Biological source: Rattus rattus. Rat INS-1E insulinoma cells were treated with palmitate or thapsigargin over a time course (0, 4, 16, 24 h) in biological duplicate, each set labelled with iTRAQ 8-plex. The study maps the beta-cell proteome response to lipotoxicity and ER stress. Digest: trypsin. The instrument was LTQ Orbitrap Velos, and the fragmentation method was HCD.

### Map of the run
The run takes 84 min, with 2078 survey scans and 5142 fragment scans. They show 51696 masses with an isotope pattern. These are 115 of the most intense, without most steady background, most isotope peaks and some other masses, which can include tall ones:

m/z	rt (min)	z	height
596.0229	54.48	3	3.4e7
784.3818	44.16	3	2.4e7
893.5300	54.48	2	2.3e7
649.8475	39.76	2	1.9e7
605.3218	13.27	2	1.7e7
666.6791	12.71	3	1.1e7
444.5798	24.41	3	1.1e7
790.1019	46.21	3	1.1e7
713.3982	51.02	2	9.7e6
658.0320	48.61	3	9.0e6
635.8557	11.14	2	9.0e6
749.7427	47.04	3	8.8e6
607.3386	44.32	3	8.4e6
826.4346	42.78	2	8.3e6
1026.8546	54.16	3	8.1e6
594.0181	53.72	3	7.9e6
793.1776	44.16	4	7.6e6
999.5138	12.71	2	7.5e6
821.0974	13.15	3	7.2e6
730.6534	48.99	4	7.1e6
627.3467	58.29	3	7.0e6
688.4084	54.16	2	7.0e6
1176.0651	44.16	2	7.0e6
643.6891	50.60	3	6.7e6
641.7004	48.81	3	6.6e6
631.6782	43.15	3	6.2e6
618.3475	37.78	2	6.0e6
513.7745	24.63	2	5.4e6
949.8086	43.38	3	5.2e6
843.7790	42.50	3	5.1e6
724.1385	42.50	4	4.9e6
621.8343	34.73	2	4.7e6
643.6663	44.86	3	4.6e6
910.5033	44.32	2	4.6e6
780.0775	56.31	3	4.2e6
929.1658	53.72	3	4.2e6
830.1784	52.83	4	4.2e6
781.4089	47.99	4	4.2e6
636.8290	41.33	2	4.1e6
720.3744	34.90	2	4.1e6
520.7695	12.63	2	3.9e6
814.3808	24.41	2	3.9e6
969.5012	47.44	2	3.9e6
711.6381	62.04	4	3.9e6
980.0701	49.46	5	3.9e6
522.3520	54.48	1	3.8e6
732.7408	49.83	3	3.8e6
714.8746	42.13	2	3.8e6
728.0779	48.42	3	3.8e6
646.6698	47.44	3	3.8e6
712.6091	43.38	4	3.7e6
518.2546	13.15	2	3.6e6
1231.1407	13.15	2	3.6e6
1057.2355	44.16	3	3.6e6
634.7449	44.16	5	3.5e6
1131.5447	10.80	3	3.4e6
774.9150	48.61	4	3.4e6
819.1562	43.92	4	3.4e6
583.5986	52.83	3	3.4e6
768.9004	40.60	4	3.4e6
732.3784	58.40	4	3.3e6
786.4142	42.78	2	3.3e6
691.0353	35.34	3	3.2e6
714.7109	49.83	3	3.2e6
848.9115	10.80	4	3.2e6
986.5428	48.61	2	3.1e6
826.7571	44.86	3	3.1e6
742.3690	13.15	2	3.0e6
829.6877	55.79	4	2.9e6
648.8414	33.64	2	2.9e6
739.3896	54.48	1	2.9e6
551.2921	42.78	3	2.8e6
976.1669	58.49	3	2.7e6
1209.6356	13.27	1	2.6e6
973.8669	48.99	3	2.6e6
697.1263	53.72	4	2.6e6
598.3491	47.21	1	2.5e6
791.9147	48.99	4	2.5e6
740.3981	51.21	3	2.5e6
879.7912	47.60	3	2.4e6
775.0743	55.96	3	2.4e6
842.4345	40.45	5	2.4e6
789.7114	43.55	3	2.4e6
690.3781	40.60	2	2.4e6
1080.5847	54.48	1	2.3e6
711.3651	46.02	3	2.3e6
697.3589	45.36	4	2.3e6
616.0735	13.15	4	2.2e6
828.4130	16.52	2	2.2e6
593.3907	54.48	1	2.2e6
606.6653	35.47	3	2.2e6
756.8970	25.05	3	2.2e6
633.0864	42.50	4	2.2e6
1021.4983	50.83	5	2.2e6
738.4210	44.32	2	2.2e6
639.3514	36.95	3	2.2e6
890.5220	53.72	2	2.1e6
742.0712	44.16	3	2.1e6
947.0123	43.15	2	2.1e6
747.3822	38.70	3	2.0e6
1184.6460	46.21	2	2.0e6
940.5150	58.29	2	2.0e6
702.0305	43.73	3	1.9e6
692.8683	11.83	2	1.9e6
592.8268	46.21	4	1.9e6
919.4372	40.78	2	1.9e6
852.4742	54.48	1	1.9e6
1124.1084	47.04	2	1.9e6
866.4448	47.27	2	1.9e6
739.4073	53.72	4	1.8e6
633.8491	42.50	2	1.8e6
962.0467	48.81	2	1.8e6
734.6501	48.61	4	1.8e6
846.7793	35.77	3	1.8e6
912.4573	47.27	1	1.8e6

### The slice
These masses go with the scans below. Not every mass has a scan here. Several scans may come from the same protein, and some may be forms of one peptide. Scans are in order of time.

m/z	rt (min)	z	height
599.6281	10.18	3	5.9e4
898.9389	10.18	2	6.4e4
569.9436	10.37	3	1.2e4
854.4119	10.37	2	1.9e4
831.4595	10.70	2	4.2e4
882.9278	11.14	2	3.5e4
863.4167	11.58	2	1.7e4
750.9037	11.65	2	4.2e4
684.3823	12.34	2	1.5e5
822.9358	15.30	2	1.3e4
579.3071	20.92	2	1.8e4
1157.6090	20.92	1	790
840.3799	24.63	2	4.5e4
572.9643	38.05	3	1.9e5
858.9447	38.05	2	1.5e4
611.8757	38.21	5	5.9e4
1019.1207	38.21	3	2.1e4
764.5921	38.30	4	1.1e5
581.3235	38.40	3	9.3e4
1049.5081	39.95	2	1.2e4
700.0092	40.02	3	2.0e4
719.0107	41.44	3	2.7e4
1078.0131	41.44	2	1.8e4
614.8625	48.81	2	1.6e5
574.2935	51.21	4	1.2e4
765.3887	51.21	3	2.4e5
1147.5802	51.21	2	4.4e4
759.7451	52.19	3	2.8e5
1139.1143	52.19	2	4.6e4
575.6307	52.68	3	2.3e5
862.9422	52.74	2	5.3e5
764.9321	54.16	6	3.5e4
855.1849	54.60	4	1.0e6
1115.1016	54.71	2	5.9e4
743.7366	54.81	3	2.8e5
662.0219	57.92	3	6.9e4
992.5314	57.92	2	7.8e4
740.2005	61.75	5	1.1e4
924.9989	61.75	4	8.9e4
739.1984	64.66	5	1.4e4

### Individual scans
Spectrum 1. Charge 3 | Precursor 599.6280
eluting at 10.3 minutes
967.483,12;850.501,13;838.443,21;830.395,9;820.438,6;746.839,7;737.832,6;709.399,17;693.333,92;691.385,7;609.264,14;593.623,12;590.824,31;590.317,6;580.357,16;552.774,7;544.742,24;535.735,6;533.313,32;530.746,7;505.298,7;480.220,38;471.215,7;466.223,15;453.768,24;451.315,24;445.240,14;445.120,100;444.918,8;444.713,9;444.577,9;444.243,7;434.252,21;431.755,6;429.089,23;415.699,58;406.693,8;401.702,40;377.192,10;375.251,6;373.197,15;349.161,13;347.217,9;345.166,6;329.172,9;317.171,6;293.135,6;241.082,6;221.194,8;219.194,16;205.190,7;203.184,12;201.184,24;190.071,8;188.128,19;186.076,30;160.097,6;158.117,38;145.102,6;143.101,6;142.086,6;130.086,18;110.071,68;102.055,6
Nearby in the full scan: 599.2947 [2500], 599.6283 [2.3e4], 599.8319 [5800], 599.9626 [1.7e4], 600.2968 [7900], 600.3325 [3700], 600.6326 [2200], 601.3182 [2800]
Matches:
  [+304.2054]-ESGDHEEEEK[+304.2054] (confidence 0.99)
Protein: Hepatoma-derived growth factor (Hdgf, Q8VHK7, Rattus norvegicus)
Identified fragments:
| m/z | ion |
|---|---|
| 693.33 | b(4) |
| 110.07 | immonium H |
| 415.70 | b(5)++ |
| 480.22 | b(6)++ |
| 451.32 | y(1) |
| 544.74 | b(7)++ |
| 434.25 | b(1) |
| 838.44 | y(4) |
| 709.40 | y(3) |
| 580.36 | y(2) |
| 609.26 | b(8)++ |
| 967.48 | y(5) |
| 593.62 | parent-H2O+++ |
| 830.40 | b(5) |
| 406.69 | b(5)-H2O++ |
| 552.77 | y(6)++ |
| 691.39 | y(3)-H2O |
| 471.22 | b(6)-H2O++ |
| 820.44 | y(4)-H2O |
| 535.74 | b(7)-H2O++ |
| 102.06 | immonium E |

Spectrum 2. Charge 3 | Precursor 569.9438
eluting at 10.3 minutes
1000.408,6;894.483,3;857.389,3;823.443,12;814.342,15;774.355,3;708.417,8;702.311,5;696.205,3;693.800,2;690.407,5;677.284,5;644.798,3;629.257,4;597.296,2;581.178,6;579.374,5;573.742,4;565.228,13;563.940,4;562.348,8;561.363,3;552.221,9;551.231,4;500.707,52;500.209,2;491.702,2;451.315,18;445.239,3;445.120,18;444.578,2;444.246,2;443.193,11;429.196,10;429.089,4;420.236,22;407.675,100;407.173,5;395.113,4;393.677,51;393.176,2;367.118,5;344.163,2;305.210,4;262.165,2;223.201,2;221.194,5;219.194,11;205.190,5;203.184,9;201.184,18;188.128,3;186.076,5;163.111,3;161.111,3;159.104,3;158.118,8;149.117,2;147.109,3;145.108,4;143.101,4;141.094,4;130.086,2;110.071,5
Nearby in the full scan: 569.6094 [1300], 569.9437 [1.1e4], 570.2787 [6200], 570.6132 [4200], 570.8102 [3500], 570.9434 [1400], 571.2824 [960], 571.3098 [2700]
Matches:
  [+304.2054]-DC[+57.0215]D[-18.0106]HADEQK[+304.2054] (confidence 0.90)
Protein: CCHC-type zinc finger nucleic acid binding protein (Cnbp, P62634, Rattus norvegicus)
Identified fragments:
| m/z | ion |
|---|---|
| 407.68 | b(4)++ |
| 500.71 | b(6)++ |
| 420.24 | b(1) |
| 451.32 | y(1) |
| 814.34 | b(4) |
| 565.23 | b(7)++ |
| 823.44 | y(4) |
| 443.19 | b(5)++ |
| 708.42 | y(3) |
| 562.35 | y(2)-NH3 |
| 1000.41 | b(6) |
| 677.28 | b(3) |
| 579.37 | y(2) |
| 690.41 | y(3)-H2O |
| 110.07 | immonium H |
| 395.11 | internal C[+57.0215]D[-18.0106]H |
| 629.26 | b(8)++ |
| 305.21 | tag ion |
| 563.94 | parent-H2O+++ |
| 894.48 | y(5) |
| 644.80 | y(8)++ |
| 561.36 | y(2)-H2O |
| 491.70 | b(6)-H2O++ |

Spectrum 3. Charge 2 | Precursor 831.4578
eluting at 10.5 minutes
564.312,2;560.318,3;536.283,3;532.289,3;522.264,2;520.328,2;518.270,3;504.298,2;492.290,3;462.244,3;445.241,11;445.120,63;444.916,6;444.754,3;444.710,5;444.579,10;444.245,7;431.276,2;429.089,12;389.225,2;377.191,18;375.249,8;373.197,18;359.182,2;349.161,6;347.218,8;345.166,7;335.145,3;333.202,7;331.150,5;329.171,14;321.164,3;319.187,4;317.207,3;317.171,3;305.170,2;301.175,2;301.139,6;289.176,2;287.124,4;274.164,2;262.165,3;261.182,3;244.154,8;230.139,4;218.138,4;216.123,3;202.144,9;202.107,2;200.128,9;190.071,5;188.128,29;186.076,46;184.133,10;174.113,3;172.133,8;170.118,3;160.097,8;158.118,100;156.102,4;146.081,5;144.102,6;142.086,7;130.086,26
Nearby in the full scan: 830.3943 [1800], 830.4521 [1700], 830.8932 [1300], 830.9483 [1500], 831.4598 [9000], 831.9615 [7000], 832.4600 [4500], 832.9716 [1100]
Matches: unidentified

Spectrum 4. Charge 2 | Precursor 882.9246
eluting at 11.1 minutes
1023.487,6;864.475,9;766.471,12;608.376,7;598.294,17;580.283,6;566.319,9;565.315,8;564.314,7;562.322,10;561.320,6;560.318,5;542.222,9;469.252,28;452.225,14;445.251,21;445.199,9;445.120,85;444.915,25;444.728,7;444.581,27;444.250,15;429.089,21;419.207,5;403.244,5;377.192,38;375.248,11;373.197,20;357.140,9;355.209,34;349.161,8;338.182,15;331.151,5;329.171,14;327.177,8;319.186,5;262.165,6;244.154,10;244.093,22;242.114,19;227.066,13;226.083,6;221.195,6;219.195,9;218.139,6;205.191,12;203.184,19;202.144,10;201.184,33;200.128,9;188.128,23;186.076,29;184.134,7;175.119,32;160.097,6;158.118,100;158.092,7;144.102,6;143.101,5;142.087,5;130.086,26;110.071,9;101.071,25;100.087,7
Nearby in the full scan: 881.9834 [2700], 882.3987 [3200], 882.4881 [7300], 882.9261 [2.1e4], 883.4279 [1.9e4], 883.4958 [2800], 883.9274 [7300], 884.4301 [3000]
Matches: none found

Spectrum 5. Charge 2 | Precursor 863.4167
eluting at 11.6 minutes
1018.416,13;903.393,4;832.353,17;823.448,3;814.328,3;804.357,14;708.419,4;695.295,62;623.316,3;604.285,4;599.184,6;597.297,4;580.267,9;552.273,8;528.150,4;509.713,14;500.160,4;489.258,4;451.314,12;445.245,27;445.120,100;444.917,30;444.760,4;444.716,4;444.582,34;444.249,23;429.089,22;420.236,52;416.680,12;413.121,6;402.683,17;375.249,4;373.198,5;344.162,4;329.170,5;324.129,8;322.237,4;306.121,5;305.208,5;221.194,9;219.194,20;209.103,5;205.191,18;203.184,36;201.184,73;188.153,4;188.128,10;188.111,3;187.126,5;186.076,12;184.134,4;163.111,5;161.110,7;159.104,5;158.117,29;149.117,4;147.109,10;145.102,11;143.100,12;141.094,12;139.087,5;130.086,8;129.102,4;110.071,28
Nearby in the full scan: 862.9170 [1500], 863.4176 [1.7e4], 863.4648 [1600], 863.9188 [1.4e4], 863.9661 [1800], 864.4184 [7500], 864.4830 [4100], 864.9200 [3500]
Relative to scan 2, this peptide measures about 18.01 Da heavier. Recurring here: scan 2's b(1), y(1), y(3) and y(4). Moved by the same mass, divided by the ion's charge: scan 2's b(3) to 695.30, b(4) to 832.35, b(4)++ to 416.68, b(6) to 1018.42, b(6)++ to 509.71.
Matches:
  [+304.2054]-DC[+57.0215]DHADEQK[+304.2054] (confidence 0.99)
Protein: CCHC-type zinc finger nucleic acid binding protein (Cnbp, P62634, Rattus norvegicus)
Identified fragments:
| m/z | ion |
|---|---|
| 695.30 | b(3) |
| 420.24 | b(1) |
| 110.07 | immonium H |
| 832.35 | b(4) |
| 804.36 | a(4) |
| 509.71 | b(6)++ |
| 1018.42 | b(6) |
| 416.68 | b(4)++ |
| 451.31 | y(1) |
| 580.27 | b(2) |
| 552.27 | a(2) |
| 324.13 | internal DHA |
| 413.12 | internal C[+57.0215]DH |
| 305.21 | tag ion |
| 903.39 | b(5) |
| 708.42 | y(3) |
| 823.45 | y(4) |

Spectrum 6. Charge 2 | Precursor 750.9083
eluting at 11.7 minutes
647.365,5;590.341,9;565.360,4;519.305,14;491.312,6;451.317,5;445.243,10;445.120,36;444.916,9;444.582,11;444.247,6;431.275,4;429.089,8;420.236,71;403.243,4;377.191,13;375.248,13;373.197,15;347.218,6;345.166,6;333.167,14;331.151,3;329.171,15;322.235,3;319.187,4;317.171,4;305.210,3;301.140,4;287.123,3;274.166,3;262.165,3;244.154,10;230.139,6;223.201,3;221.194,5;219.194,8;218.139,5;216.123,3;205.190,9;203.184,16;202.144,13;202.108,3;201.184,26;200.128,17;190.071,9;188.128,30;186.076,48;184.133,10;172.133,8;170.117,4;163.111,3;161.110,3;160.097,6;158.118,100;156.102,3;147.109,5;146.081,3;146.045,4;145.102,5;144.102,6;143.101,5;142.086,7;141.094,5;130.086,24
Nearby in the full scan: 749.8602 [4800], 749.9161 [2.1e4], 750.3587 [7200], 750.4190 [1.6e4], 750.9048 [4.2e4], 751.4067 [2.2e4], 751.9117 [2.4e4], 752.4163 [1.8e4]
Matches:
  [+304.2054]-DVAGSSDNK[+304.2054] (confidence 0.99)
Protein: Zinc finger protein 407 (Zfp407, A0ABK0M0F6, Rattus norvegicus)
Identified fragments:
| m/z | ion |
|---|---|
| 420.24 | b(1) |
| 519.31 | b(2) |
| 590.34 | b(3) |
| 491.31 | a(2) |
| 451.32 | y(1) |
| 647.37 | b(4) |
| 565.36 | y(2) |
| 305.21 | tag ion |

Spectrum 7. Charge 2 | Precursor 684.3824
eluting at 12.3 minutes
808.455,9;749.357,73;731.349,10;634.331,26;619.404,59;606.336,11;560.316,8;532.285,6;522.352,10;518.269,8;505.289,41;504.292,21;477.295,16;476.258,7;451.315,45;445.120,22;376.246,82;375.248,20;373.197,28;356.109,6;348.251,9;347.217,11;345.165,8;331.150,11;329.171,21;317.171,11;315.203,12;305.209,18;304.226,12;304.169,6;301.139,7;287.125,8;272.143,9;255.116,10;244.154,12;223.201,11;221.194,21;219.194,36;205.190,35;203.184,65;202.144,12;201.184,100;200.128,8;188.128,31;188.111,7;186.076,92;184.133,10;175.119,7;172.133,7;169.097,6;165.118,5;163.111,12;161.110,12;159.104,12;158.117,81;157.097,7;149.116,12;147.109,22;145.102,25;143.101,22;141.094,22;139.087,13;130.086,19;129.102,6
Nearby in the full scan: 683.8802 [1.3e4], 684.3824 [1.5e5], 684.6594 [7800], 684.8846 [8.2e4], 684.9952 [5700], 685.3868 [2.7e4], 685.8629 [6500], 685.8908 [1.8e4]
Matches:
  [+304.2054]-AEEDPAK[+304.2054] (confidence 0.99)
Protein: Phosphatidylinositol transfer protein alpha isoform (Pitpna, P16446, Rattus norvegicus)
Identified fragments:
| m/z | ion |
|---|---|
| 376.25 | b(1) |
| 749.36 | b(4) |
| 619.40 | y(3) |
| 451.32 | y(1) |
| 505.29 | b(2) |
| 634.33 | b(3) |
| 305.21 | tag ion |
| 477.30 | a(2) |
| 606.34 | a(3) |
| 522.35 | y(2) |
| 731.35 | b(4)-H2O |
| 348.25 | a(1) |

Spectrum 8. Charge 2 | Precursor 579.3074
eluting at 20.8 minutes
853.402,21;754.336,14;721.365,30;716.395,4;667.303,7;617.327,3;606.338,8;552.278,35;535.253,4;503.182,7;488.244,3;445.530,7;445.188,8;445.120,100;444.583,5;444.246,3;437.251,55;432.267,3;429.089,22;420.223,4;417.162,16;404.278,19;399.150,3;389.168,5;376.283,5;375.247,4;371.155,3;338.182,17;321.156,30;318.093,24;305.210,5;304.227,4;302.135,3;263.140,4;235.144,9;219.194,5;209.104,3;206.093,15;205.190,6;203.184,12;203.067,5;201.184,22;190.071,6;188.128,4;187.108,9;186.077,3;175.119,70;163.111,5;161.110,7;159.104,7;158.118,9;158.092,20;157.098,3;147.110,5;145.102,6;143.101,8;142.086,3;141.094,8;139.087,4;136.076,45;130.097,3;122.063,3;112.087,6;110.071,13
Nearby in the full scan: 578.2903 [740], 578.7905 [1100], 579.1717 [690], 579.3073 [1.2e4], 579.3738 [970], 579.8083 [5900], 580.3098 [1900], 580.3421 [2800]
Matches:
  [+304.2054]-VSDDVYR (confidence 0.99)
Protein: Carnitine O-acetyltransferase (Crat, Q704S8, Rattus norvegicus)
Identified fragments:
| m/z | ion |
|---|---|
| 175.12 | y(1) |
| 437.25 | y(3) |
| 136.08 | immonium Y |
| 552.28 | y(4) |
| 321.16 | y(2)-NH3 |
| 721.37 | b(4) |
| 318.09 | internal SDD |
| 158.09 | y(1)-NH3 |
| 404.28 | b(1) |
| 338.18 | y(2) |
| 417.16 | internal SDDV |
| 754.34 | y(6) |
| 235.14 | internal VY-CO |
| 606.34 | b(3) |
| 667.30 | y(5) |
| 112.09 | immonium R-NH3 |
| 376.28 | a(1) |
| 305.21 | tag ion |
| 203.07 | internal SD |
| 535.25 | y(4)-NH3 |
| 263.14 | internal VY |
| 420.22 | y(3)-NH3 |

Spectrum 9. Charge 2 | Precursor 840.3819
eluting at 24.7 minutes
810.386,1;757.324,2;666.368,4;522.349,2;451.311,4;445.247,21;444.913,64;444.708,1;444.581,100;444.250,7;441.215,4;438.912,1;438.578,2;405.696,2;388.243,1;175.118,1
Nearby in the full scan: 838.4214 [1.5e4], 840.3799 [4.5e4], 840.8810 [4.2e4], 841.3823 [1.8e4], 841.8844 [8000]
Matches:
  [+304.2054]-M[+15.9949]AGIDDC[+57.0215]YTSAR (confidence 0.60)
Protein: Small ribosomal subunit protein uS5 (Rps2, P27952, Rattus norvegicus), if the peptide is right
Identified fragments:
| m/z | ion |
|---|---|
| 757.32 | y(6) |
| 175.12 | y(1) |

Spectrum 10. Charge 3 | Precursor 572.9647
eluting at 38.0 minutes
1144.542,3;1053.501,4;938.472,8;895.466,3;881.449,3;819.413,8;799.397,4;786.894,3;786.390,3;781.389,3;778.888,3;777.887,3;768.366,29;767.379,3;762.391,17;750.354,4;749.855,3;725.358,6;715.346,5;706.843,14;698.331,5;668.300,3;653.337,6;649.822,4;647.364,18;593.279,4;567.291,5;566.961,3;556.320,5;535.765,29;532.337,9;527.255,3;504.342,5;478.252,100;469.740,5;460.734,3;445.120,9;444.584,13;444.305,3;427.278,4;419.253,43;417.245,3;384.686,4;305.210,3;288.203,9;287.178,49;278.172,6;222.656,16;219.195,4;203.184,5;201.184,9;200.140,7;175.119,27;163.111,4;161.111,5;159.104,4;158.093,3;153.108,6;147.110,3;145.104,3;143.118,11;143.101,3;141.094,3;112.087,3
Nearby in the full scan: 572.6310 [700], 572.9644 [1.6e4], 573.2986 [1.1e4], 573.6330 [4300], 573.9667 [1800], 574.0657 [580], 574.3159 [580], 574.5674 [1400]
Matches:
  [+304.2054]-NLDDGIDD[-18.0106]ERLR (confidence 0.85)
Protein: Polyadenylate-binding protein 1 (Pabpc1, Q9EPH8, Rattus norvegicus)
Identified fragments:
| m/z | ion |
|---|---|
| 478.25 | y(8)++ |
| 287.18 | y(4)++ |
| 419.25 | b(1) |
| 535.77 | y(9)++ |
| 768.37 | y(6)-NH3 |
| 175.12 | y(1) |
| 647.36 | b(3) |
| 762.39 | b(4) |
| 222.66 | y(3)++ |
| 532.34 | b(2) |
| 288.20 | y(2) |
| 938.47 | y(8)-NH3 |
| 819.41 | b(5) |
| 278.17 | y(4)-H2O++ |
| 653.34 | y(5)-NH3 |
| 469.74 | y(8)-NH3++ |
| 567.29 | parent-NH3+++ |
| 504.34 | a(2) |
| 715.35 | b(10)++ |
| 556.32 | y(4)-NH3 |
| 384.69 | y(6)-NH3++ |
| 1053.50 | y(9)-NH3 |
| 649.82 | y(11)++ |
| 427.28 | y(3)-NH3 |
| 593.28 | y(10)++ |
| 112.09 | immonium R-NH3 |
| 444.31 | y(3) |
| 881.45 | y(7)-NH3 |
| 527.26 | y(9)-NH3++ |
| 158.09 | y(1)-NH3 |
| 305.21 | tag ion |
| 767.38 | y(6)-H2O |
| 566.96 | parent-H2O+++ |
| 1144.54 | b(8) |

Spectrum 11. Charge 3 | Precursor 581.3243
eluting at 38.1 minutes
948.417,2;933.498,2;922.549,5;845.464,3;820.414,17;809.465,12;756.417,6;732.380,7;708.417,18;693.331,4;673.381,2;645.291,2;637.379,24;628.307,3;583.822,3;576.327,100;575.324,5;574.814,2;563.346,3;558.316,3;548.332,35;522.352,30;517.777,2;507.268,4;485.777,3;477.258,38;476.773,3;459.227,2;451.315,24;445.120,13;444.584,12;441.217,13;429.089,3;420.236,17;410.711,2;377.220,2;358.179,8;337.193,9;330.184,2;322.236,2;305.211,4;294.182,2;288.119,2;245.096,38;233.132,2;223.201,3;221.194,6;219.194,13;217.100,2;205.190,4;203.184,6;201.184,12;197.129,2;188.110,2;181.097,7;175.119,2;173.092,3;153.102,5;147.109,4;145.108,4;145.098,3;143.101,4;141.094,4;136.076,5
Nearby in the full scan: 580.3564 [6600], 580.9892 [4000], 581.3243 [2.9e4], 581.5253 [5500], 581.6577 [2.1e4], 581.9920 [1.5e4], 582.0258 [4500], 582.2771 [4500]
Matches:
  [+304.2054]-DGVPM[+15.9949]LTADAK[+304.2054] (confidence 0.99)
Protein: Junctional adhesion molecule A (F11r, Q9JHY1, Rattus norvegicus)
Identified fragments:
| m/z | ion |
|---|---|
| 576.33 | b(3) |
| 245.10 | internal PM[+15.9949] |
| 477.26 | b(2) |
| 548.33 | a(3) |
| 522.35 | y(2) |
| 637.38 | y(3) |
| 451.32 | y(1) |
| 708.42 | y(4) |
| 820.41 | b(5) |
| 420.24 | b(1) |
| 809.47 | y(5) |
| 358.18 | internal PM[+15.9949]L |
| 756.42 | b(5)-CH4SO |
| 575.32 | parent-H2O+++ |
| 922.55 | y(6) |
| 305.21 | tag ion |
| 558.32 | b(3)-H2O |
| 145.10 | internal TA-CO |
| 583.82 | y(8)++ |
| 173.09 | internal TA |
| 459.23 | internal PM[+15.9949]LT |
| 645.29 | internal PM[+15.9949]LTAD |
| 217.10 | internal PM[+15.9949]-CO |
| 288.12 | internal TAD |
| 673.38 | b(4) |
| 933.50 | b(6) |
| 197.13 | internal VP |
| 574.81 | y(8)-H2O++ |

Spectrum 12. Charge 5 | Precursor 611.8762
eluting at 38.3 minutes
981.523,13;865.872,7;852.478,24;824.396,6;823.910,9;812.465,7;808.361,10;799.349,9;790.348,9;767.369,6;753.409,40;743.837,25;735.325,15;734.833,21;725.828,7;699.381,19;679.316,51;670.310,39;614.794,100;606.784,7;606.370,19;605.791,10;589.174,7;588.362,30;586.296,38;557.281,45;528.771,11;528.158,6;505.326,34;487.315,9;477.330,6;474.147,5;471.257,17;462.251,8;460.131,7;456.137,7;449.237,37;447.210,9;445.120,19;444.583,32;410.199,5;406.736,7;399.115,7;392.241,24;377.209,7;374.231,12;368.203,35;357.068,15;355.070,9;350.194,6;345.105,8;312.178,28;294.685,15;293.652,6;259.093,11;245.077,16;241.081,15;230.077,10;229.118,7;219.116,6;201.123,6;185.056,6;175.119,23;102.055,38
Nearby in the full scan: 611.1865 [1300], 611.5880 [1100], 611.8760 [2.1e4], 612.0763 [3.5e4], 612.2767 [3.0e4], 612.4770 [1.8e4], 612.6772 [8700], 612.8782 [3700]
Matches:
  [+304.2054]-SLTM[+15.9949]VEDNDDEEEDGDELLHHHR (confidence 0.99)
Protein: Prelamin-A/C (Lmna, P48679, Rattus norvegicus)
Identified fragments:
| m/z | ion |
|---|---|
| 614.79 | y(10)++ |
| 679.32 | y(11)++ |
| 557.28 | y(9)++ |
| 753.41 | b(4) |
| 670.31 | y(11)-H2O++ |
| 102.06 | immonium E |
| 586.30 | y(4) |
| 449.24 | y(3) |
| 505.33 | b(2) |
| 588.36 | b(3)-H2O |
| 312.18 | y(2) |
| 743.84 | y(12)++ |
| 392.24 | b(1) |
| 852.48 | b(5) |
| 175.12 | y(1) |
| 734.83 | y(12)-H2O++ |
| 699.38 | y(5) |
| 606.37 | b(3) |
| 471.26 | y(7)++ |
| 245.08 | internal ED |
| 241.08 | internal EE-H2O |
| 735.33 | y(12)-H2O++ isotope |
| 981.52 | b(6) |
| 528.77 | y(8)++ |
| 259.09 | internal EE |
| 230.08 | internal DN |
| 605.79 | y(10)-H2O++ |
| 808.36 | y(13)++ |
| 487.32 | b(2)-H2O |
| 799.35 | y(13)-H2O++ |
| 462.25 | y(7)-H2O++ |
| 345.11 | internal DND |
| 460.13 | internal DNDD |
| 812.47 | y(6) |
| 406.74 | y(6)++ |
| 865.87 | y(14)++ |
| 229.12 | internal VE |
| 477.33 | a(2) |
| 293.65 | y(4)++ |
| 201.12 | internal VE-CO |
| 350.19 | y(5)++ |
| 474.15 | internal EDND |
| 410.20 | y(10)+++ |

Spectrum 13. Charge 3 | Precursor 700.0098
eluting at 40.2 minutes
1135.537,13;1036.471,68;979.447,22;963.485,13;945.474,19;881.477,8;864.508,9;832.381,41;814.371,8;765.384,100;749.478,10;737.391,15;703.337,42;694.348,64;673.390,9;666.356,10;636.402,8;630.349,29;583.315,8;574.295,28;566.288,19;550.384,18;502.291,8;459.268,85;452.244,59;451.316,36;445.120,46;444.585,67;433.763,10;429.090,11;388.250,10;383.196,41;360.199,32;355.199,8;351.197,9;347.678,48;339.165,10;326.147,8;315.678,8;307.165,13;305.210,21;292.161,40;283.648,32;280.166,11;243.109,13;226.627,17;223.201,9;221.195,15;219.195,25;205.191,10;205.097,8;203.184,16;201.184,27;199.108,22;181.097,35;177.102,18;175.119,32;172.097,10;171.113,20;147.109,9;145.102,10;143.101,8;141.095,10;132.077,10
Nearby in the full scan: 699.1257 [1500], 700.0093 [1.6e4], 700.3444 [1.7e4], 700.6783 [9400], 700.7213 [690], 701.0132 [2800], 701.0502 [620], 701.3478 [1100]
Matches:
  [+304.2054]-M[+15.9949]NQAPTVGFEEDVGQR (confidence 0.99)
Protein: ST6 N-acetylgalactosaminide alpha-2,6-sialyltransferase 4 (St6galnac4, A0A8J8XJY2, Rattus norvegicus)
Identified fragments:
| m/z | ion |
|---|---|
| 765.38 | b(4) |
| 459.27 | y(4) |
| 1036.47 | y(9) |
| 694.35 | b(3) |
| 452.24 | b(1) |
| 703.34 | y(6) |
| 832.38 | y(7) |
| 181.10 | internal PT-H2O |
| 175.12 | y(1) |
| 360.20 | y(3) |
| 630.35 | b(3)-CH4SO |
| 574.30 | y(5) |
| 979.45 | y(8) |
| 199.11 | internal PT |
| 305.21 | tag ion |
| 171.11 | internal PT-CO |
| 566.29 | b(2) |
| 945.47 | b(6)-H2O |
| 177.10 | internal GF-CO |
| 737.39 | a(4) |
| 243.11 | internal NQ |
| 1135.54 | y(10) |
| 963.49 | b(6) |
| 666.36 | a(3) |
| 814.37 | y(7)-H2O |
| 205.10 | internal GF |
| 502.29 | b(2)-CH4SO |
| 355.20 | internal PTVG |

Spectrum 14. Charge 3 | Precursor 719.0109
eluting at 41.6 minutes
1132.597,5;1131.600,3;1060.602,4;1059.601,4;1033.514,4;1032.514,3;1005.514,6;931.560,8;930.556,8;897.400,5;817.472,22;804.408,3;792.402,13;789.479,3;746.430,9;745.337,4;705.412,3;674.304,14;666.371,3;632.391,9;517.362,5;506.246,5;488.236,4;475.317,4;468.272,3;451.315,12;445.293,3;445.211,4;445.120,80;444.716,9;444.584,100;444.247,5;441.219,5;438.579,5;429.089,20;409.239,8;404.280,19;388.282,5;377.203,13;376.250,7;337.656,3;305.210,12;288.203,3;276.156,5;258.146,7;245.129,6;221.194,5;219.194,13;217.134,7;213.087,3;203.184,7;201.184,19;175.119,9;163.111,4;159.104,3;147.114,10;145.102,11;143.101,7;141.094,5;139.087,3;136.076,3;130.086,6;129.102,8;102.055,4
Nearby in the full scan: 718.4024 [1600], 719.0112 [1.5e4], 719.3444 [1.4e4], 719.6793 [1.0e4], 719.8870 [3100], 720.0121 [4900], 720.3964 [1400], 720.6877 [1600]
Matches:
  [+42.0106]-SDDK[+304.2054]PFLC[+57.0215]TAPGC[+57.0215]GQR (confidence 0.90)
Protein: Cyclic AMP-dependent transcription factor ATF-2 (Atf2, Q00969, Rattus norvegicus)
Identified fragments:
| m/z | ion |
|---|---|
| 674.30 | y(6) |
| 792.40 | b(4) |
| 305.21 | tag ion |
| 175.12 | y(1) |
| 745.34 | y(7) |
| 102.06 | a(1) |
| 337.66 | y(6)++ |
| 1131.60 | b(7)-H2O |

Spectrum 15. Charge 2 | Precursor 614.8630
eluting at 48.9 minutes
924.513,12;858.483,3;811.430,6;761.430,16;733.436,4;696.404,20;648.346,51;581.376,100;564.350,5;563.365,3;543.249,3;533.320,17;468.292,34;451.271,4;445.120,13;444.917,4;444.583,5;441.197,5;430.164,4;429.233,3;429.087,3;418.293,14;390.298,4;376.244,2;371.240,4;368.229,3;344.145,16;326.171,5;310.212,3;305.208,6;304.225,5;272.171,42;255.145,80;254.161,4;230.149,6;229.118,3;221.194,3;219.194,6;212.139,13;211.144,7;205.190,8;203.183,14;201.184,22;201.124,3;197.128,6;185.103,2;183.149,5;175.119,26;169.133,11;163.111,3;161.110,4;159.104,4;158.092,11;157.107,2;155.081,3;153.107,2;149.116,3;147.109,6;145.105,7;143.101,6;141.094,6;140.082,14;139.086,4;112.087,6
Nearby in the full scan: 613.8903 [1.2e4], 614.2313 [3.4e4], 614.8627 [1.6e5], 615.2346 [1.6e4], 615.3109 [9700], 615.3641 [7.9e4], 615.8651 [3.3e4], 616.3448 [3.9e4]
Matches:
  [+304.2054]-LDDLPVPR (confidence 0.99)
Protein: Zinc finger FYVE domain-containing protein 16 (Zfyve16, D4ADF6, Rattus norvegicus)
Identified fragments:
| m/z | ion |
|---|---|
| 581.38 | y(5) |
| 255.15 | y(2)-NH3 |
| 648.35 | b(3) |
| 272.17 | y(2) |
| 468.29 | y(4) |
| 175.12 | y(1) |
| 696.40 | y(6) |
| 533.32 | b(2) |
| 761.43 | b(4) |
| 344.15 | internal DDL |
| 418.29 | b(1) |
| 158.09 | y(1)-NH3 |
| 169.13 | internal PV-CO |
| 211.14 | internal LP |
| 811.43 | y(7) |
| 197.13 | internal PV |
| 305.21 | tag ion |
| 112.09 | immonium R-NH3 |
| 441.20 | internal DDLP |
| 326.17 | internal DLP |
| 564.35 | y(5)-NH3 |
| 183.15 | internal LP-CO |
| 733.44 | a(4) |
| 451.27 | y(4)-NH3 |
| 371.24 | y(3) |
| 390.30 | a(1) |
| 254.16 | y(2)-H2O |
| 310.21 | internal LPV |
| 229.12 | internal DL |
| 201.12 | internal DL-CO |
| 858.48 | b(5) |
| 157.11 | y(1)-H2O |

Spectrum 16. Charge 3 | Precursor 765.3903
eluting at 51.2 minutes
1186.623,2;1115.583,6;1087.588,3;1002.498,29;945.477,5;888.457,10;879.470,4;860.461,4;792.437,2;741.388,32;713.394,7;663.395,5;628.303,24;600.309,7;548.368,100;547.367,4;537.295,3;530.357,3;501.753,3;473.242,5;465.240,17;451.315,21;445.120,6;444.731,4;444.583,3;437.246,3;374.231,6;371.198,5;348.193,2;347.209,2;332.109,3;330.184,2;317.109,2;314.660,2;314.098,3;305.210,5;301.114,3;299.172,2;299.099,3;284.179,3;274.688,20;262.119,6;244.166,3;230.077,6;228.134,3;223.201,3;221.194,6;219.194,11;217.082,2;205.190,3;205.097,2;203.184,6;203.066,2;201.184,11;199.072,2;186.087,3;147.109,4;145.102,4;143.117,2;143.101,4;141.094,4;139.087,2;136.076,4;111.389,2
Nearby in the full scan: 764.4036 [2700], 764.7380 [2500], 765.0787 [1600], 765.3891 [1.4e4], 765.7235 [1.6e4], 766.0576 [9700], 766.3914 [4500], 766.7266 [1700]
Matches:
  [+304.2054]-C[+57.0215]YLFGGLANDSEDPK[+304.2054] (confidence 0.99)
Protein: Host cell factor 1 (Hcfc1, D3ZN95, Rattus norvegicus)
Identified fragments:
| m/z | ion |
|---|---|
| 548.37 | y(2) |
| 741.39 | b(3) |
| 1002.50 | b(6) |
| 628.30 | b(2) |
| 451.32 | y(1) |
| 274.69 | y(2)++ |
| 465.24 | b(1) |
| 888.46 | b(4) |
| 713.39 | a(3) |
| 600.31 | a(2) |
| 230.08 | internal ND |
| 1115.58 | b(7) |
| 262.12 | internal FGG |
| 663.40 | y(3) |
| 305.21 | tag ion |
| 945.48 | b(5) |
| 136.08 | immonium Y |
| 879.47 | y(5) |
| 860.46 | a(4) |
| 301.11 | internal AND |
| 314.10 | internal DSE-H2O |
| 186.09 | internal AN |
| 530.36 | y(2)-H2O |
| 228.13 | internal GGL |
| 1087.59 | a(7) |
| 299.10 | internal NDS-H2O |
| 437.25 | a(1) |
| 332.11 | internal DSE |
| 205.10 | internal FG |
| 792.44 | y(4) |
| 217.08 | internal SE |
| 299.17 | internal LAN |
| 1186.62 | b(8) |
| 203.07 | internal DS |
| 199.07 | internal SE-H2O |
| 317.11 | internal NDS |

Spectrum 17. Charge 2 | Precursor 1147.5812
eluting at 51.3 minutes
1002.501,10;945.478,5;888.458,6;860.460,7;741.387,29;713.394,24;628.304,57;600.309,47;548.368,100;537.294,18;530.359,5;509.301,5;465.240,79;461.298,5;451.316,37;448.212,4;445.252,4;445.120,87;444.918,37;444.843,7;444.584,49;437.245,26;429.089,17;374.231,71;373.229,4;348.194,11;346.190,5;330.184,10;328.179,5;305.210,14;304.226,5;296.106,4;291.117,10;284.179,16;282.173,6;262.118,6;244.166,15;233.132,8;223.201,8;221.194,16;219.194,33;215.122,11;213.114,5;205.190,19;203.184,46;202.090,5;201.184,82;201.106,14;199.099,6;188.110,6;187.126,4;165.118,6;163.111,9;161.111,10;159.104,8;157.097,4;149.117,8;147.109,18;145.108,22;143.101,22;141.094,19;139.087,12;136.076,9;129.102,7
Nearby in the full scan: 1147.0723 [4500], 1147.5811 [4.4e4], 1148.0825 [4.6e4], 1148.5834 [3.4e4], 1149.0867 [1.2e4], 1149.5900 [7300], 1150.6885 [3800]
The same neutral mass as scan 16, at another charge and at about the same time. Recurring here: scan 16's b(1), b(2), b(3), b(4), b(5), b(6), y(1) and y(2).
Matches:
  [+304.2054]-C[+57.0215]YLFGGLANDSEDPK[+304.2054] (confidence 0.99)
Protein: Host cell factor 1 (Hcfc1, D3ZN95, Rattus norvegicus)
Identified fragments:
| m/z | ion |
|---|---|
| 548.37 | y(2) |
| 465.24 | b(1) |
| 628.30 | b(2) |
| 600.31 | a(2) |
| 451.32 | y(1) |
| 741.39 | b(3) |
| 437.25 | a(1) |
| 713.39 | a(3) |
| 305.21 | tag ion |
| 1002.50 | b(6) |
| 136.08 | immonium Y |
| 860.46 | a(4) |
| 262.12 | internal FGG |
| 888.46 | b(4) |
| 530.36 | y(2)-H2O |
| 945.48 | b(5) |

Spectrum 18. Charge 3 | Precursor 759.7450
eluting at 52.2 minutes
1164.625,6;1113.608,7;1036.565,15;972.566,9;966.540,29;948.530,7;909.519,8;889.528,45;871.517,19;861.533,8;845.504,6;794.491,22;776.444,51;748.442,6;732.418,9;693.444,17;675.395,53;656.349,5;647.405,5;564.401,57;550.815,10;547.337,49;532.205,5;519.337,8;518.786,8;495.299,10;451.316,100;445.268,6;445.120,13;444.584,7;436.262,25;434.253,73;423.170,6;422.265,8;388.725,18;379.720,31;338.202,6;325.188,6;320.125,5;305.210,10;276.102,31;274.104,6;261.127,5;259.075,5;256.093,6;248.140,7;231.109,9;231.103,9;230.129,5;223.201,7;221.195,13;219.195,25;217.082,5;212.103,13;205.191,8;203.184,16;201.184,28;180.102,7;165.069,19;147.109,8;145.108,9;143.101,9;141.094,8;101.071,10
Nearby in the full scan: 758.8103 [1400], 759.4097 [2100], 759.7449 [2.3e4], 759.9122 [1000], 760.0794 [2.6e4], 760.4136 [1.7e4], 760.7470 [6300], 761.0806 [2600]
Matches:
  [+304.2054]-EIQTLM[+15.9949]QFGDTEIK[+304.2054] (confidence 0.99)
Protein: Heat shock protein family A (Hsp70) member 12A (Hspa12a, A0ABK0L380, Rattus norvegicus)
Identified fragments:
| m/z | ion |
|---|---|
| 451.32 | y(1) |
| 434.25 | b(1) |
| 564.40 | y(2) |
| 675.40 | b(3) |
| 776.44 | b(4) |
| 547.34 | b(2) |
| 889.53 | b(5) |
| 276.10 | internal M[+15.9949]Q |
| 966.54 | y(6) |
| 794.49 | y(4) |
| 871.52 | b(5)-H2O |
| 693.44 | y(3) |
| 1036.57 | b(6) |
| 101.07 | immonium Q |
| 305.21 | tag ion |
| 972.57 | b(6)-CH4SO |
| 909.52 | y(5) |
| 861.53 | a(5) |
| 1113.61 | y(7) |
| 948.53 | y(6)-H2O |
| 256.09 | internal GDT-H2O |
| 274.10 | internal GDT |
| 1164.63 | b(7) |
| 423.17 | internal M[+15.9949]QF |
| 748.44 | a(4) |
| 320.13 | internal FGD |
| 217.08 | internal DT |
| 647.41 | a(3) |
| 261.13 | internal LM[+15.9949] |

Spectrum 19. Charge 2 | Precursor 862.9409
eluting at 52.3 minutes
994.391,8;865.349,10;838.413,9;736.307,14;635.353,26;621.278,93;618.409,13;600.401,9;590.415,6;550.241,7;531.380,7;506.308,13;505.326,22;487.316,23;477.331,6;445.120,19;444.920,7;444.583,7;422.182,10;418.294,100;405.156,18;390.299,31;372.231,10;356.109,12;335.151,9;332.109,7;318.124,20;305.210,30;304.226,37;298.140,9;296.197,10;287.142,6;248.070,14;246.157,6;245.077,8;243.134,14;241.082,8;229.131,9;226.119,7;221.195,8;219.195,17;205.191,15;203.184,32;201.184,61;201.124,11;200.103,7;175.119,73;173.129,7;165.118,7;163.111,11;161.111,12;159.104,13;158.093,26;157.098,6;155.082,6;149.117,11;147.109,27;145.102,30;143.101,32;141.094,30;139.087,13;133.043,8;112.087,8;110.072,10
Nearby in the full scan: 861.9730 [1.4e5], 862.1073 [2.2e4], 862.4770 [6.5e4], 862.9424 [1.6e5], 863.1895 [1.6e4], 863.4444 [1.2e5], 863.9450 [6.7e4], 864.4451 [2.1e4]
Matches:
  [+304.2054]-LSLLEEDAQSC[+57.0215]R (confidence 0.99)
Protein: MMS19 nucleotide excision repair protein (Mms19, M0R6T4, Rattus norvegicus)
Identified fragments:
| m/z | ion |
|---|---|
| 418.29 | b(1) |
| 621.28 | y(5) |
| 175.12 | y(1) |
| 390.30 | a(1) |
| 305.21 | tag ion |
| 158.09 | y(1)-NH3 |
| 487.32 | b(2)-H2O |
| 505.33 | b(2) |
| 318.12 | y(2)-NH3 |
| 405.16 | y(3)-NH3 |
| 248.07 | internal SC[+57.0215] |
| 736.31 | y(6) |
| 243.13 | internal LE |
| 618.41 | b(3) |
| 201.12 | internal SL |
| 865.35 | y(7) |
| 422.18 | y(3) |
| 335.15 | y(2) |
| 600.40 | b(3)-H2O |
| 112.09 | immonium R-NH3 |
| 245.08 | internal ED |
| 133.04 | immonium C(cam) |
| 994.39 | y(8) |
| 173.13 | internal SL-CO |
| 200.10 | internal AQ |
| 550.24 | y(4) |
| 477.33 | a(2) |
| 590.42 | a(3) |

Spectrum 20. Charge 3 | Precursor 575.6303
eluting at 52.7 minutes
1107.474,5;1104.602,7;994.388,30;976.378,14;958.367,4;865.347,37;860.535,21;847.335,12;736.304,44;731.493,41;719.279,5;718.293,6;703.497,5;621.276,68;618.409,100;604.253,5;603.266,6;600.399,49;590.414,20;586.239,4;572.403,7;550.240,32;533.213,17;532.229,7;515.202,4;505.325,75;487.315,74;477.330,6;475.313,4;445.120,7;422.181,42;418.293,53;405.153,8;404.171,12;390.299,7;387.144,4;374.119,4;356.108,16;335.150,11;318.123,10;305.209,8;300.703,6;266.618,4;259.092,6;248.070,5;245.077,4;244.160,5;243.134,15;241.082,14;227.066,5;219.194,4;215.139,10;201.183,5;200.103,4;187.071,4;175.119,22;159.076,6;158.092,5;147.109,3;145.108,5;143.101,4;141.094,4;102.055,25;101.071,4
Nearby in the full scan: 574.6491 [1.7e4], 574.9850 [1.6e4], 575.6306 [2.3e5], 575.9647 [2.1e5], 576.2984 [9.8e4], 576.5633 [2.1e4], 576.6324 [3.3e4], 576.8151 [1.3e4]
The same neutral mass as scan 19, at another charge and at about the same time. The peaks in common include that scan's y(1), y(2), y(3), y(4), y(5), y(6), y(7) and y(8).
Matches:
  [+304.2054]-LSLLEEDAQSC[+57.0215]R (confidence 0.99)
Protein: MMS19 nucleotide excision repair protein (Mms19, M0R6T4, Rattus norvegicus)
Identified fragments:
| m/z | ion |
|---|---|
| 618.41 | b(3) |
| 505.33 | b(2) |
| 487.32 | b(2)-H2O |
| 621.28 | y(5) |
| 418.29 | b(1) |
| 600.40 | b(3)-H2O |
| 736.30 | y(6) |
| 422.18 | y(3) |
| 731.49 | b(4) |
| 865.35 | y(7) |
| 550.24 | y(4) |
| 994.39 | y(8) |
| 102.06 | immonium E |
| 175.12 | y(1) |
| 860.54 | b(5) |
| 590.41 | a(3) |
| 533.21 | y(4)-NH3 |
| 356.11 | internal EED-H2O |
| 243.13 | internal LE |
| 241.08 | internal EE-H2O |
| 976.38 | y(8)-H2O |
| 847.34 | y(7)-H2O |
| 404.17 | y(3)-H2O |
| 335.15 | y(2) |
| 215.14 | internal LE-CO |
| 318.12 | y(2)-NH3 |
| 305.21 | tag ion |
| 405.15 | y(3)-NH3 |
| 1104.60 | b(7) |
| 532.23 | y(4)-H2O |
| 390.30 | a(1) |
| 259.09 | internal EE |
| 477.33 | a(2) |
| 159.08 | internal DA-CO |
| 718.29 | y(6)-H2O |
| 603.27 | y(5)-H2O |
| 248.07 | internal SC[+57.0215] |
| 158.09 | y(1)-NH3 |
| 604.25 | y(5)-NH3 |
| 703.50 | a(4) |
| 227.07 | internal ED-H2O |
| 719.28 | y(6)-NH3 |
| 1107.47 | y(9) |
| 245.08 | internal ED |
| 266.62 | y(4)-H2O++ |
| 101.07 | immonium Q |
| 374.12 | internal EED |
| 200.10 | internal AQ |
| 187.07 | internal DA |

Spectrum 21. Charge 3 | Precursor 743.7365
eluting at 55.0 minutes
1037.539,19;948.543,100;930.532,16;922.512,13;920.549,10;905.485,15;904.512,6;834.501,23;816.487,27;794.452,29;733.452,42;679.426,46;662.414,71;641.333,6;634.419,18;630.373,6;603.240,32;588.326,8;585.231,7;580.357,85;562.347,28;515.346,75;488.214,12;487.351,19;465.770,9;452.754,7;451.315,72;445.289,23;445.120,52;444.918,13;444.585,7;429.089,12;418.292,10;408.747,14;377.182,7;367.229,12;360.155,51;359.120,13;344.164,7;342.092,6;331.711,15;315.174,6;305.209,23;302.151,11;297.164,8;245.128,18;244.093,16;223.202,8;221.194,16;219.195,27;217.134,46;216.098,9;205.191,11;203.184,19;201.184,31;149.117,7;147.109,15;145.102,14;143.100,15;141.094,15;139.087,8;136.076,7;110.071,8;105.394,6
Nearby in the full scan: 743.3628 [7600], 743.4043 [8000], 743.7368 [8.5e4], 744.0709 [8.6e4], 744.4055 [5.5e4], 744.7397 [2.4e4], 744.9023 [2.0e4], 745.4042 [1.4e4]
Matches:
  [+304.2054]-PLFATNPFDQDVEK[+304.2054] (confidence 0.99)
Protein: RCG55706 (Stam, A0A0G2K9W6, Rattus norvegicus)
Identified fragments:
| m/z | ion |
|---|---|
| 948.54 | b(6) |
| 580.36 | y(2) |
| 515.35 | b(2) |
| 451.32 | y(1) |
| 662.41 | b(3) |
| 360.16 | internal PFD |
| 679.43 | y(3) |
| 217.13 | internal PF-CO |
| 733.45 | b(4) |
| 603.24 | internal PFDQD |
| 794.45 | y(4) |
| 562.35 | y(2)-H2O |
| 816.49 | b(5)-H2O |
| 305.21 | tag ion |
| 834.50 | b(5) |
| 1037.54 | y(6) |
| 487.35 | a(2) |
| 245.13 | internal PF |
| 634.42 | a(3) |
| 930.53 | b(6)-H2O |
| 244.09 | internal DQ |
| 905.49 | y(5)-NH3 |
| 359.12 | internal DQD |
| 922.51 | y(5) |
| 488.21 | internal PFDQ |
| 920.55 | a(6) |
| 216.10 | internal TN |
| 452.75 | y(5)-H2O++ |
| 641.33 | y(8)++ |

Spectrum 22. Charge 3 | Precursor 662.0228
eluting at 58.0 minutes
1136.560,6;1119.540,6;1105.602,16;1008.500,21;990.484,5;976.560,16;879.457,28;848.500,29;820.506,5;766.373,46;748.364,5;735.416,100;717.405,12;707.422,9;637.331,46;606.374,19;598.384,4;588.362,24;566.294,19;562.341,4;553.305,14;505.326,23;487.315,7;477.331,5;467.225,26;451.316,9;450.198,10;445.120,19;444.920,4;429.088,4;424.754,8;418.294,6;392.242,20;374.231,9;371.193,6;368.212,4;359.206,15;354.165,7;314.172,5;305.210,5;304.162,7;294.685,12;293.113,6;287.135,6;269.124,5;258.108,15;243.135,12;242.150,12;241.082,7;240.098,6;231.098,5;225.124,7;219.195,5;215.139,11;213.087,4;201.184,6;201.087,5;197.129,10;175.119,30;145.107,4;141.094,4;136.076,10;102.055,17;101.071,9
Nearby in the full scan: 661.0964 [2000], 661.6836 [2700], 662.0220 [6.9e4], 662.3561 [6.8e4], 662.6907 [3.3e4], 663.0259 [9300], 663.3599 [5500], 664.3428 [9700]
Matches:
  [+304.2054]-SLTELQELEAVYER (confidence 0.99)
Protein: Conserved oligomeric Golgi complex subunit 4 (Cog4, A6IZ72, Rattus norvegicus)
Identified fragments:
| m/z | ion |
|---|---|
| 735.42 | b(4) |
| 766.37 | y(6) |
| 637.33 | y(5) |
| 175.12 | y(1) |
| 848.50 | b(5) |
| 879.46 | y(7) |
| 467.23 | y(3) |
| 588.36 | b(3)-H2O |
| 505.33 | b(2) |
| 1008.50 | y(8) |
| 392.24 | b(1) |
| 566.29 | y(4) |
| 606.37 | b(3) |
| 102.06 | immonium E |
| 1105.60 | b(7) |
| 976.56 | b(6) |
| 258.11 | internal QE |
| 717.41 | b(4)-H2O |
| 243.14 | internal EL |
| 242.15 | internal LQ |
| 215.14 | internal LT |
| 197.13 | internal LT-H2O |
| 450.20 | y(3)-NH3 |
| 136.08 | immonium Y |
| 101.07 | immonium Q |
| 707.42 | a(4) |
| 304.16 | y(2) |
| 487.32 | b(2)-H2O |
| 225.12 | internal EL-H2O |
| 293.11 | internal YE |
| 1136.56 | y(9) |
| 371.19 | internal ELQ |
| 287.14 | y(2)-NH3 |
| 1119.54 | y(9)-NH3 |
| 240.10 | internal QE-H2O |
| 748.36 | y(6)-H2O |
| 477.33 | a(2) |
| 305.21 | tag ion |
| 990.48 | y(8)-H2O |
| 314.17 | internal LEA |
| 820.51 | a(5) |
| 231.10 | internal TE |
| 201.09 | internal EA |
| 213.09 | internal TE-H2O |

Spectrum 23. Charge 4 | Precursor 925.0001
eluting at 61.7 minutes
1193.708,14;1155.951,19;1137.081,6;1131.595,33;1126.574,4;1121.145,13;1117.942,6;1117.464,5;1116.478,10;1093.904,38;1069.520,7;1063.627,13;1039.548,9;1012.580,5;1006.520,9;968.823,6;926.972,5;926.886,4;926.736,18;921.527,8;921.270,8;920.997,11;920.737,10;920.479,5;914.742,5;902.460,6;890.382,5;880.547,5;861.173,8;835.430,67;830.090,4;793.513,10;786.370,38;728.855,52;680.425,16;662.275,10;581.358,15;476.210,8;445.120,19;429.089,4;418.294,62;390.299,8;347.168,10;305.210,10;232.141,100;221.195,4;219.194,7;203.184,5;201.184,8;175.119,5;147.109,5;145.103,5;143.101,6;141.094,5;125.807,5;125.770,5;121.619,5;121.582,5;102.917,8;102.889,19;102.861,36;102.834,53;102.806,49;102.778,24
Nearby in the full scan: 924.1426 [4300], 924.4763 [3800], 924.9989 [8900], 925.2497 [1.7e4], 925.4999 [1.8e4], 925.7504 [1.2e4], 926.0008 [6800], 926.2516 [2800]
Matches:
  [+304.2054]-IYVISLAEPRLPLQLDDAIRPEVEGEEDGR (confidence 0.99)
Protein: Aspartate--tRNA ligase, cytoplasmic (Dars1, P15178, Rattus norvegicus)
Identified fragments:
| m/z | ion |
|---|---|
| 232.14 | y(2) |
| 835.43 | y(22)+++ |
| 418.29 | b(1) |
| 728.86 | y(13)++ |
| 786.37 | y(14)++ |
| 1093.90 | y(29)+++ |
| 1155.95 | b(28)+++ |
| 680.43 | b(3) |
| 581.36 | b(2) |
| 1193.71 | b(8) |
| 1063.63 | b(16)++ |
| 1121.15 | b(17)++ |
| 921.00 | parent-NH3++++ isotope |
| 920.74 | parent-NH3++++ |
| 662.28 | y(6) |
| 793.51 | b(4) |
| 305.21 | tag ion |
| 347.17 | y(3) |
| 1116.48 | y(10) |
| 1006.52 | y(27)+++ |
| 1039.55 | y(28)+++ |
| 861.17 | b(20)+++ |
| 390.30 | a(1) |
| 476.21 | y(4) |
| 1069.52 | y(19)++ |
| 968.82 | y(26)+++ |
| 880.55 | b(5) |
| 890.38 | y(8) |
| 1117.46 | y(10) isotope |
| 175.12 | y(1) |
| 1012.58 | b(24)+++ |

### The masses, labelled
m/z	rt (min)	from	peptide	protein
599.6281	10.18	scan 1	[+304.2054]-ESGDHEEEEK[+304.2054]	Hdgf
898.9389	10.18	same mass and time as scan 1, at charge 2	[+304.2054]-ESGDHEEEEK[+304.2054]	Hdgf
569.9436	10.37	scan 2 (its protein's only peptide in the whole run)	[+304.2054]-DC[+57.0215]D[-18.0106]HADEQK[+304.2054]	Cnbp (rests on one peptide)
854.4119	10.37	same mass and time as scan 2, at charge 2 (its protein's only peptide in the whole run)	[+304.2054]-DC[+57.0215]D[-18.0106]HADEQK[+304.2054]	Cnbp (rests on one peptide)
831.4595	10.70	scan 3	not assigned	-
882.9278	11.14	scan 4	not assigned	-
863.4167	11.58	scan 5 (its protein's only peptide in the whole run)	[+304.2054]-DC[+57.0215]DHADEQK[+304.2054]	Cnbp (rests on one peptide)
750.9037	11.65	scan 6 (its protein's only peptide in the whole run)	[+304.2054]-DVAGSSDNK[+304.2054]	Zfp407 (rests on one peptide)
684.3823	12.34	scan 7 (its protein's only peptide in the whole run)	[+304.2054]-AEEDPAK[+304.2054]	Pitpna (rests on one peptide)
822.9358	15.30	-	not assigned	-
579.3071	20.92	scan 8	[+304.2054]-VSDDVYR	Crat
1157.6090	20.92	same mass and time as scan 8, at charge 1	[+304.2054]-VSDDVYR	Crat
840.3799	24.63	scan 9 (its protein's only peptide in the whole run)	[+304.2054]-M[+15.9949]AGIDDC[+57.0215]YTSAR (uncertain)	Rps2, if the peptide is right (rests on one peptide)
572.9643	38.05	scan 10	[+304.2054]-NLDDGIDD[-18.0106]ERLR	Pabpc1
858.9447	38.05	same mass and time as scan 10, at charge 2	[+304.2054]-NLDDGIDD[-18.0106]ERLR	Pabpc1
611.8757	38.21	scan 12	[+304.2054]-SLTM[+15.9949]VEDNDDEEEDGDELLHHHR	Lmna
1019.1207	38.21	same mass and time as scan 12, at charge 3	[+304.2054]-SLTM[+15.9949]VEDNDDEEEDGDELLHHHR	Lmna
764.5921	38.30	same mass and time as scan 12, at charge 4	[+304.2054]-SLTM[+15.9949]VEDNDDEEEDGDELLHHHR	Lmna
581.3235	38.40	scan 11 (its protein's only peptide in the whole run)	[+304.2054]-DGVPM[+15.9949]LTADAK[+304.2054]	F11r (rests on one peptide)
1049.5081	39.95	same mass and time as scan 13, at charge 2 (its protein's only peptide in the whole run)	[+304.2054]-M[+15.9949]NQAPTVGFEEDVGQR	St6galnac4 (rests on one peptide)
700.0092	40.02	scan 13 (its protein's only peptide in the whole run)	[+304.2054]-M[+15.9949]NQAPTVGFEEDVGQR	St6galnac4 (rests on one peptide)
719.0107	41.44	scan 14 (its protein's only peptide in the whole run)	[+42.0106]-SDDK[+304.2054]PFLC[+57.0215]TAPGC[+57.0215]GQR	Atf2 (rests on one peptide)
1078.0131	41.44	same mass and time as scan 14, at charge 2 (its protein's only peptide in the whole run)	[+42.0106]-SDDK[+304.2054]PFLC[+57.0215]TAPGC[+57.0215]GQR	Atf2 (rests on one peptide)
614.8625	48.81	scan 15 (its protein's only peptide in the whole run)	[+304.2054]-LDDLPVPR	Zfyve16 (rests on one peptide)
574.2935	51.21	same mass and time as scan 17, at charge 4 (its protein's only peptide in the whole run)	[+304.2054]-C[+57.0215]YLFGGLANDSEDPK[+304.2054]	Hcfc1 (rests on one peptide)
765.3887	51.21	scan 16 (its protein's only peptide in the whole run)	[+304.2054]-C[+57.0215]YLFGGLANDSEDPK[+304.2054]	Hcfc1 (rests on one peptide)
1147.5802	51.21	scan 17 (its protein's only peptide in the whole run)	[+304.2054]-C[+57.0215]YLFGGLANDSEDPK[+304.2054]	Hcfc1 (rests on one peptide)
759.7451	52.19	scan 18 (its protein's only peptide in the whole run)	[+304.2054]-EIQTLM[+15.9949]QFGDTEIK[+304.2054]	Hspa12a (rests on one peptide)
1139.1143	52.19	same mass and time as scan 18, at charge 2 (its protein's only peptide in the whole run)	[+304.2054]-EIQTLM[+15.9949]QFGDTEIK[+304.2054]	Hspa12a (rests on one peptide)
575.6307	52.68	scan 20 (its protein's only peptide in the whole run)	[+304.2054]-LSLLEEDAQSC[+57.0215]R	Mms19 (rests on one peptide)
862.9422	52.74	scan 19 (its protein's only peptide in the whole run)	[+304.2054]-LSLLEEDAQSC[+57.0215]R	Mms19 (rests on one peptide)
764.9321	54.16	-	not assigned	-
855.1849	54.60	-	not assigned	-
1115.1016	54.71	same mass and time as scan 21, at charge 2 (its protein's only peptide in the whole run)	[+304.2054]-PLFATNPFDQDVEK[+304.2054]	Stam (rests on one peptide)
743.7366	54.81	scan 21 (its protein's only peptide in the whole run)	[+304.2054]-PLFATNPFDQDVEK[+304.2054]	Stam (rests on one peptide)
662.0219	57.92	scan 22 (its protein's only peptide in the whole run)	[+304.2054]-SLTELQELEAVYER	Cog4 (rests on one peptide)
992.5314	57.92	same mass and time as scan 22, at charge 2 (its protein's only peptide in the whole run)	[+304.2054]-SLTELQELEAVYER	Cog4 (rests on one peptide)
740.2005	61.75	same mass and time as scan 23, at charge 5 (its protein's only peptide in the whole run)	[+304.2054]-IYVISLAEPRLPLQLDDAIRPEVEGEEDGR	Dars1 (rests on one peptide)
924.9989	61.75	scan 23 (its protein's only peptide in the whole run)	[+304.2054]-IYVISLAEPRLPLQLDDAIRPEVEGEEDGR	Dars1 (rests on one peptide)
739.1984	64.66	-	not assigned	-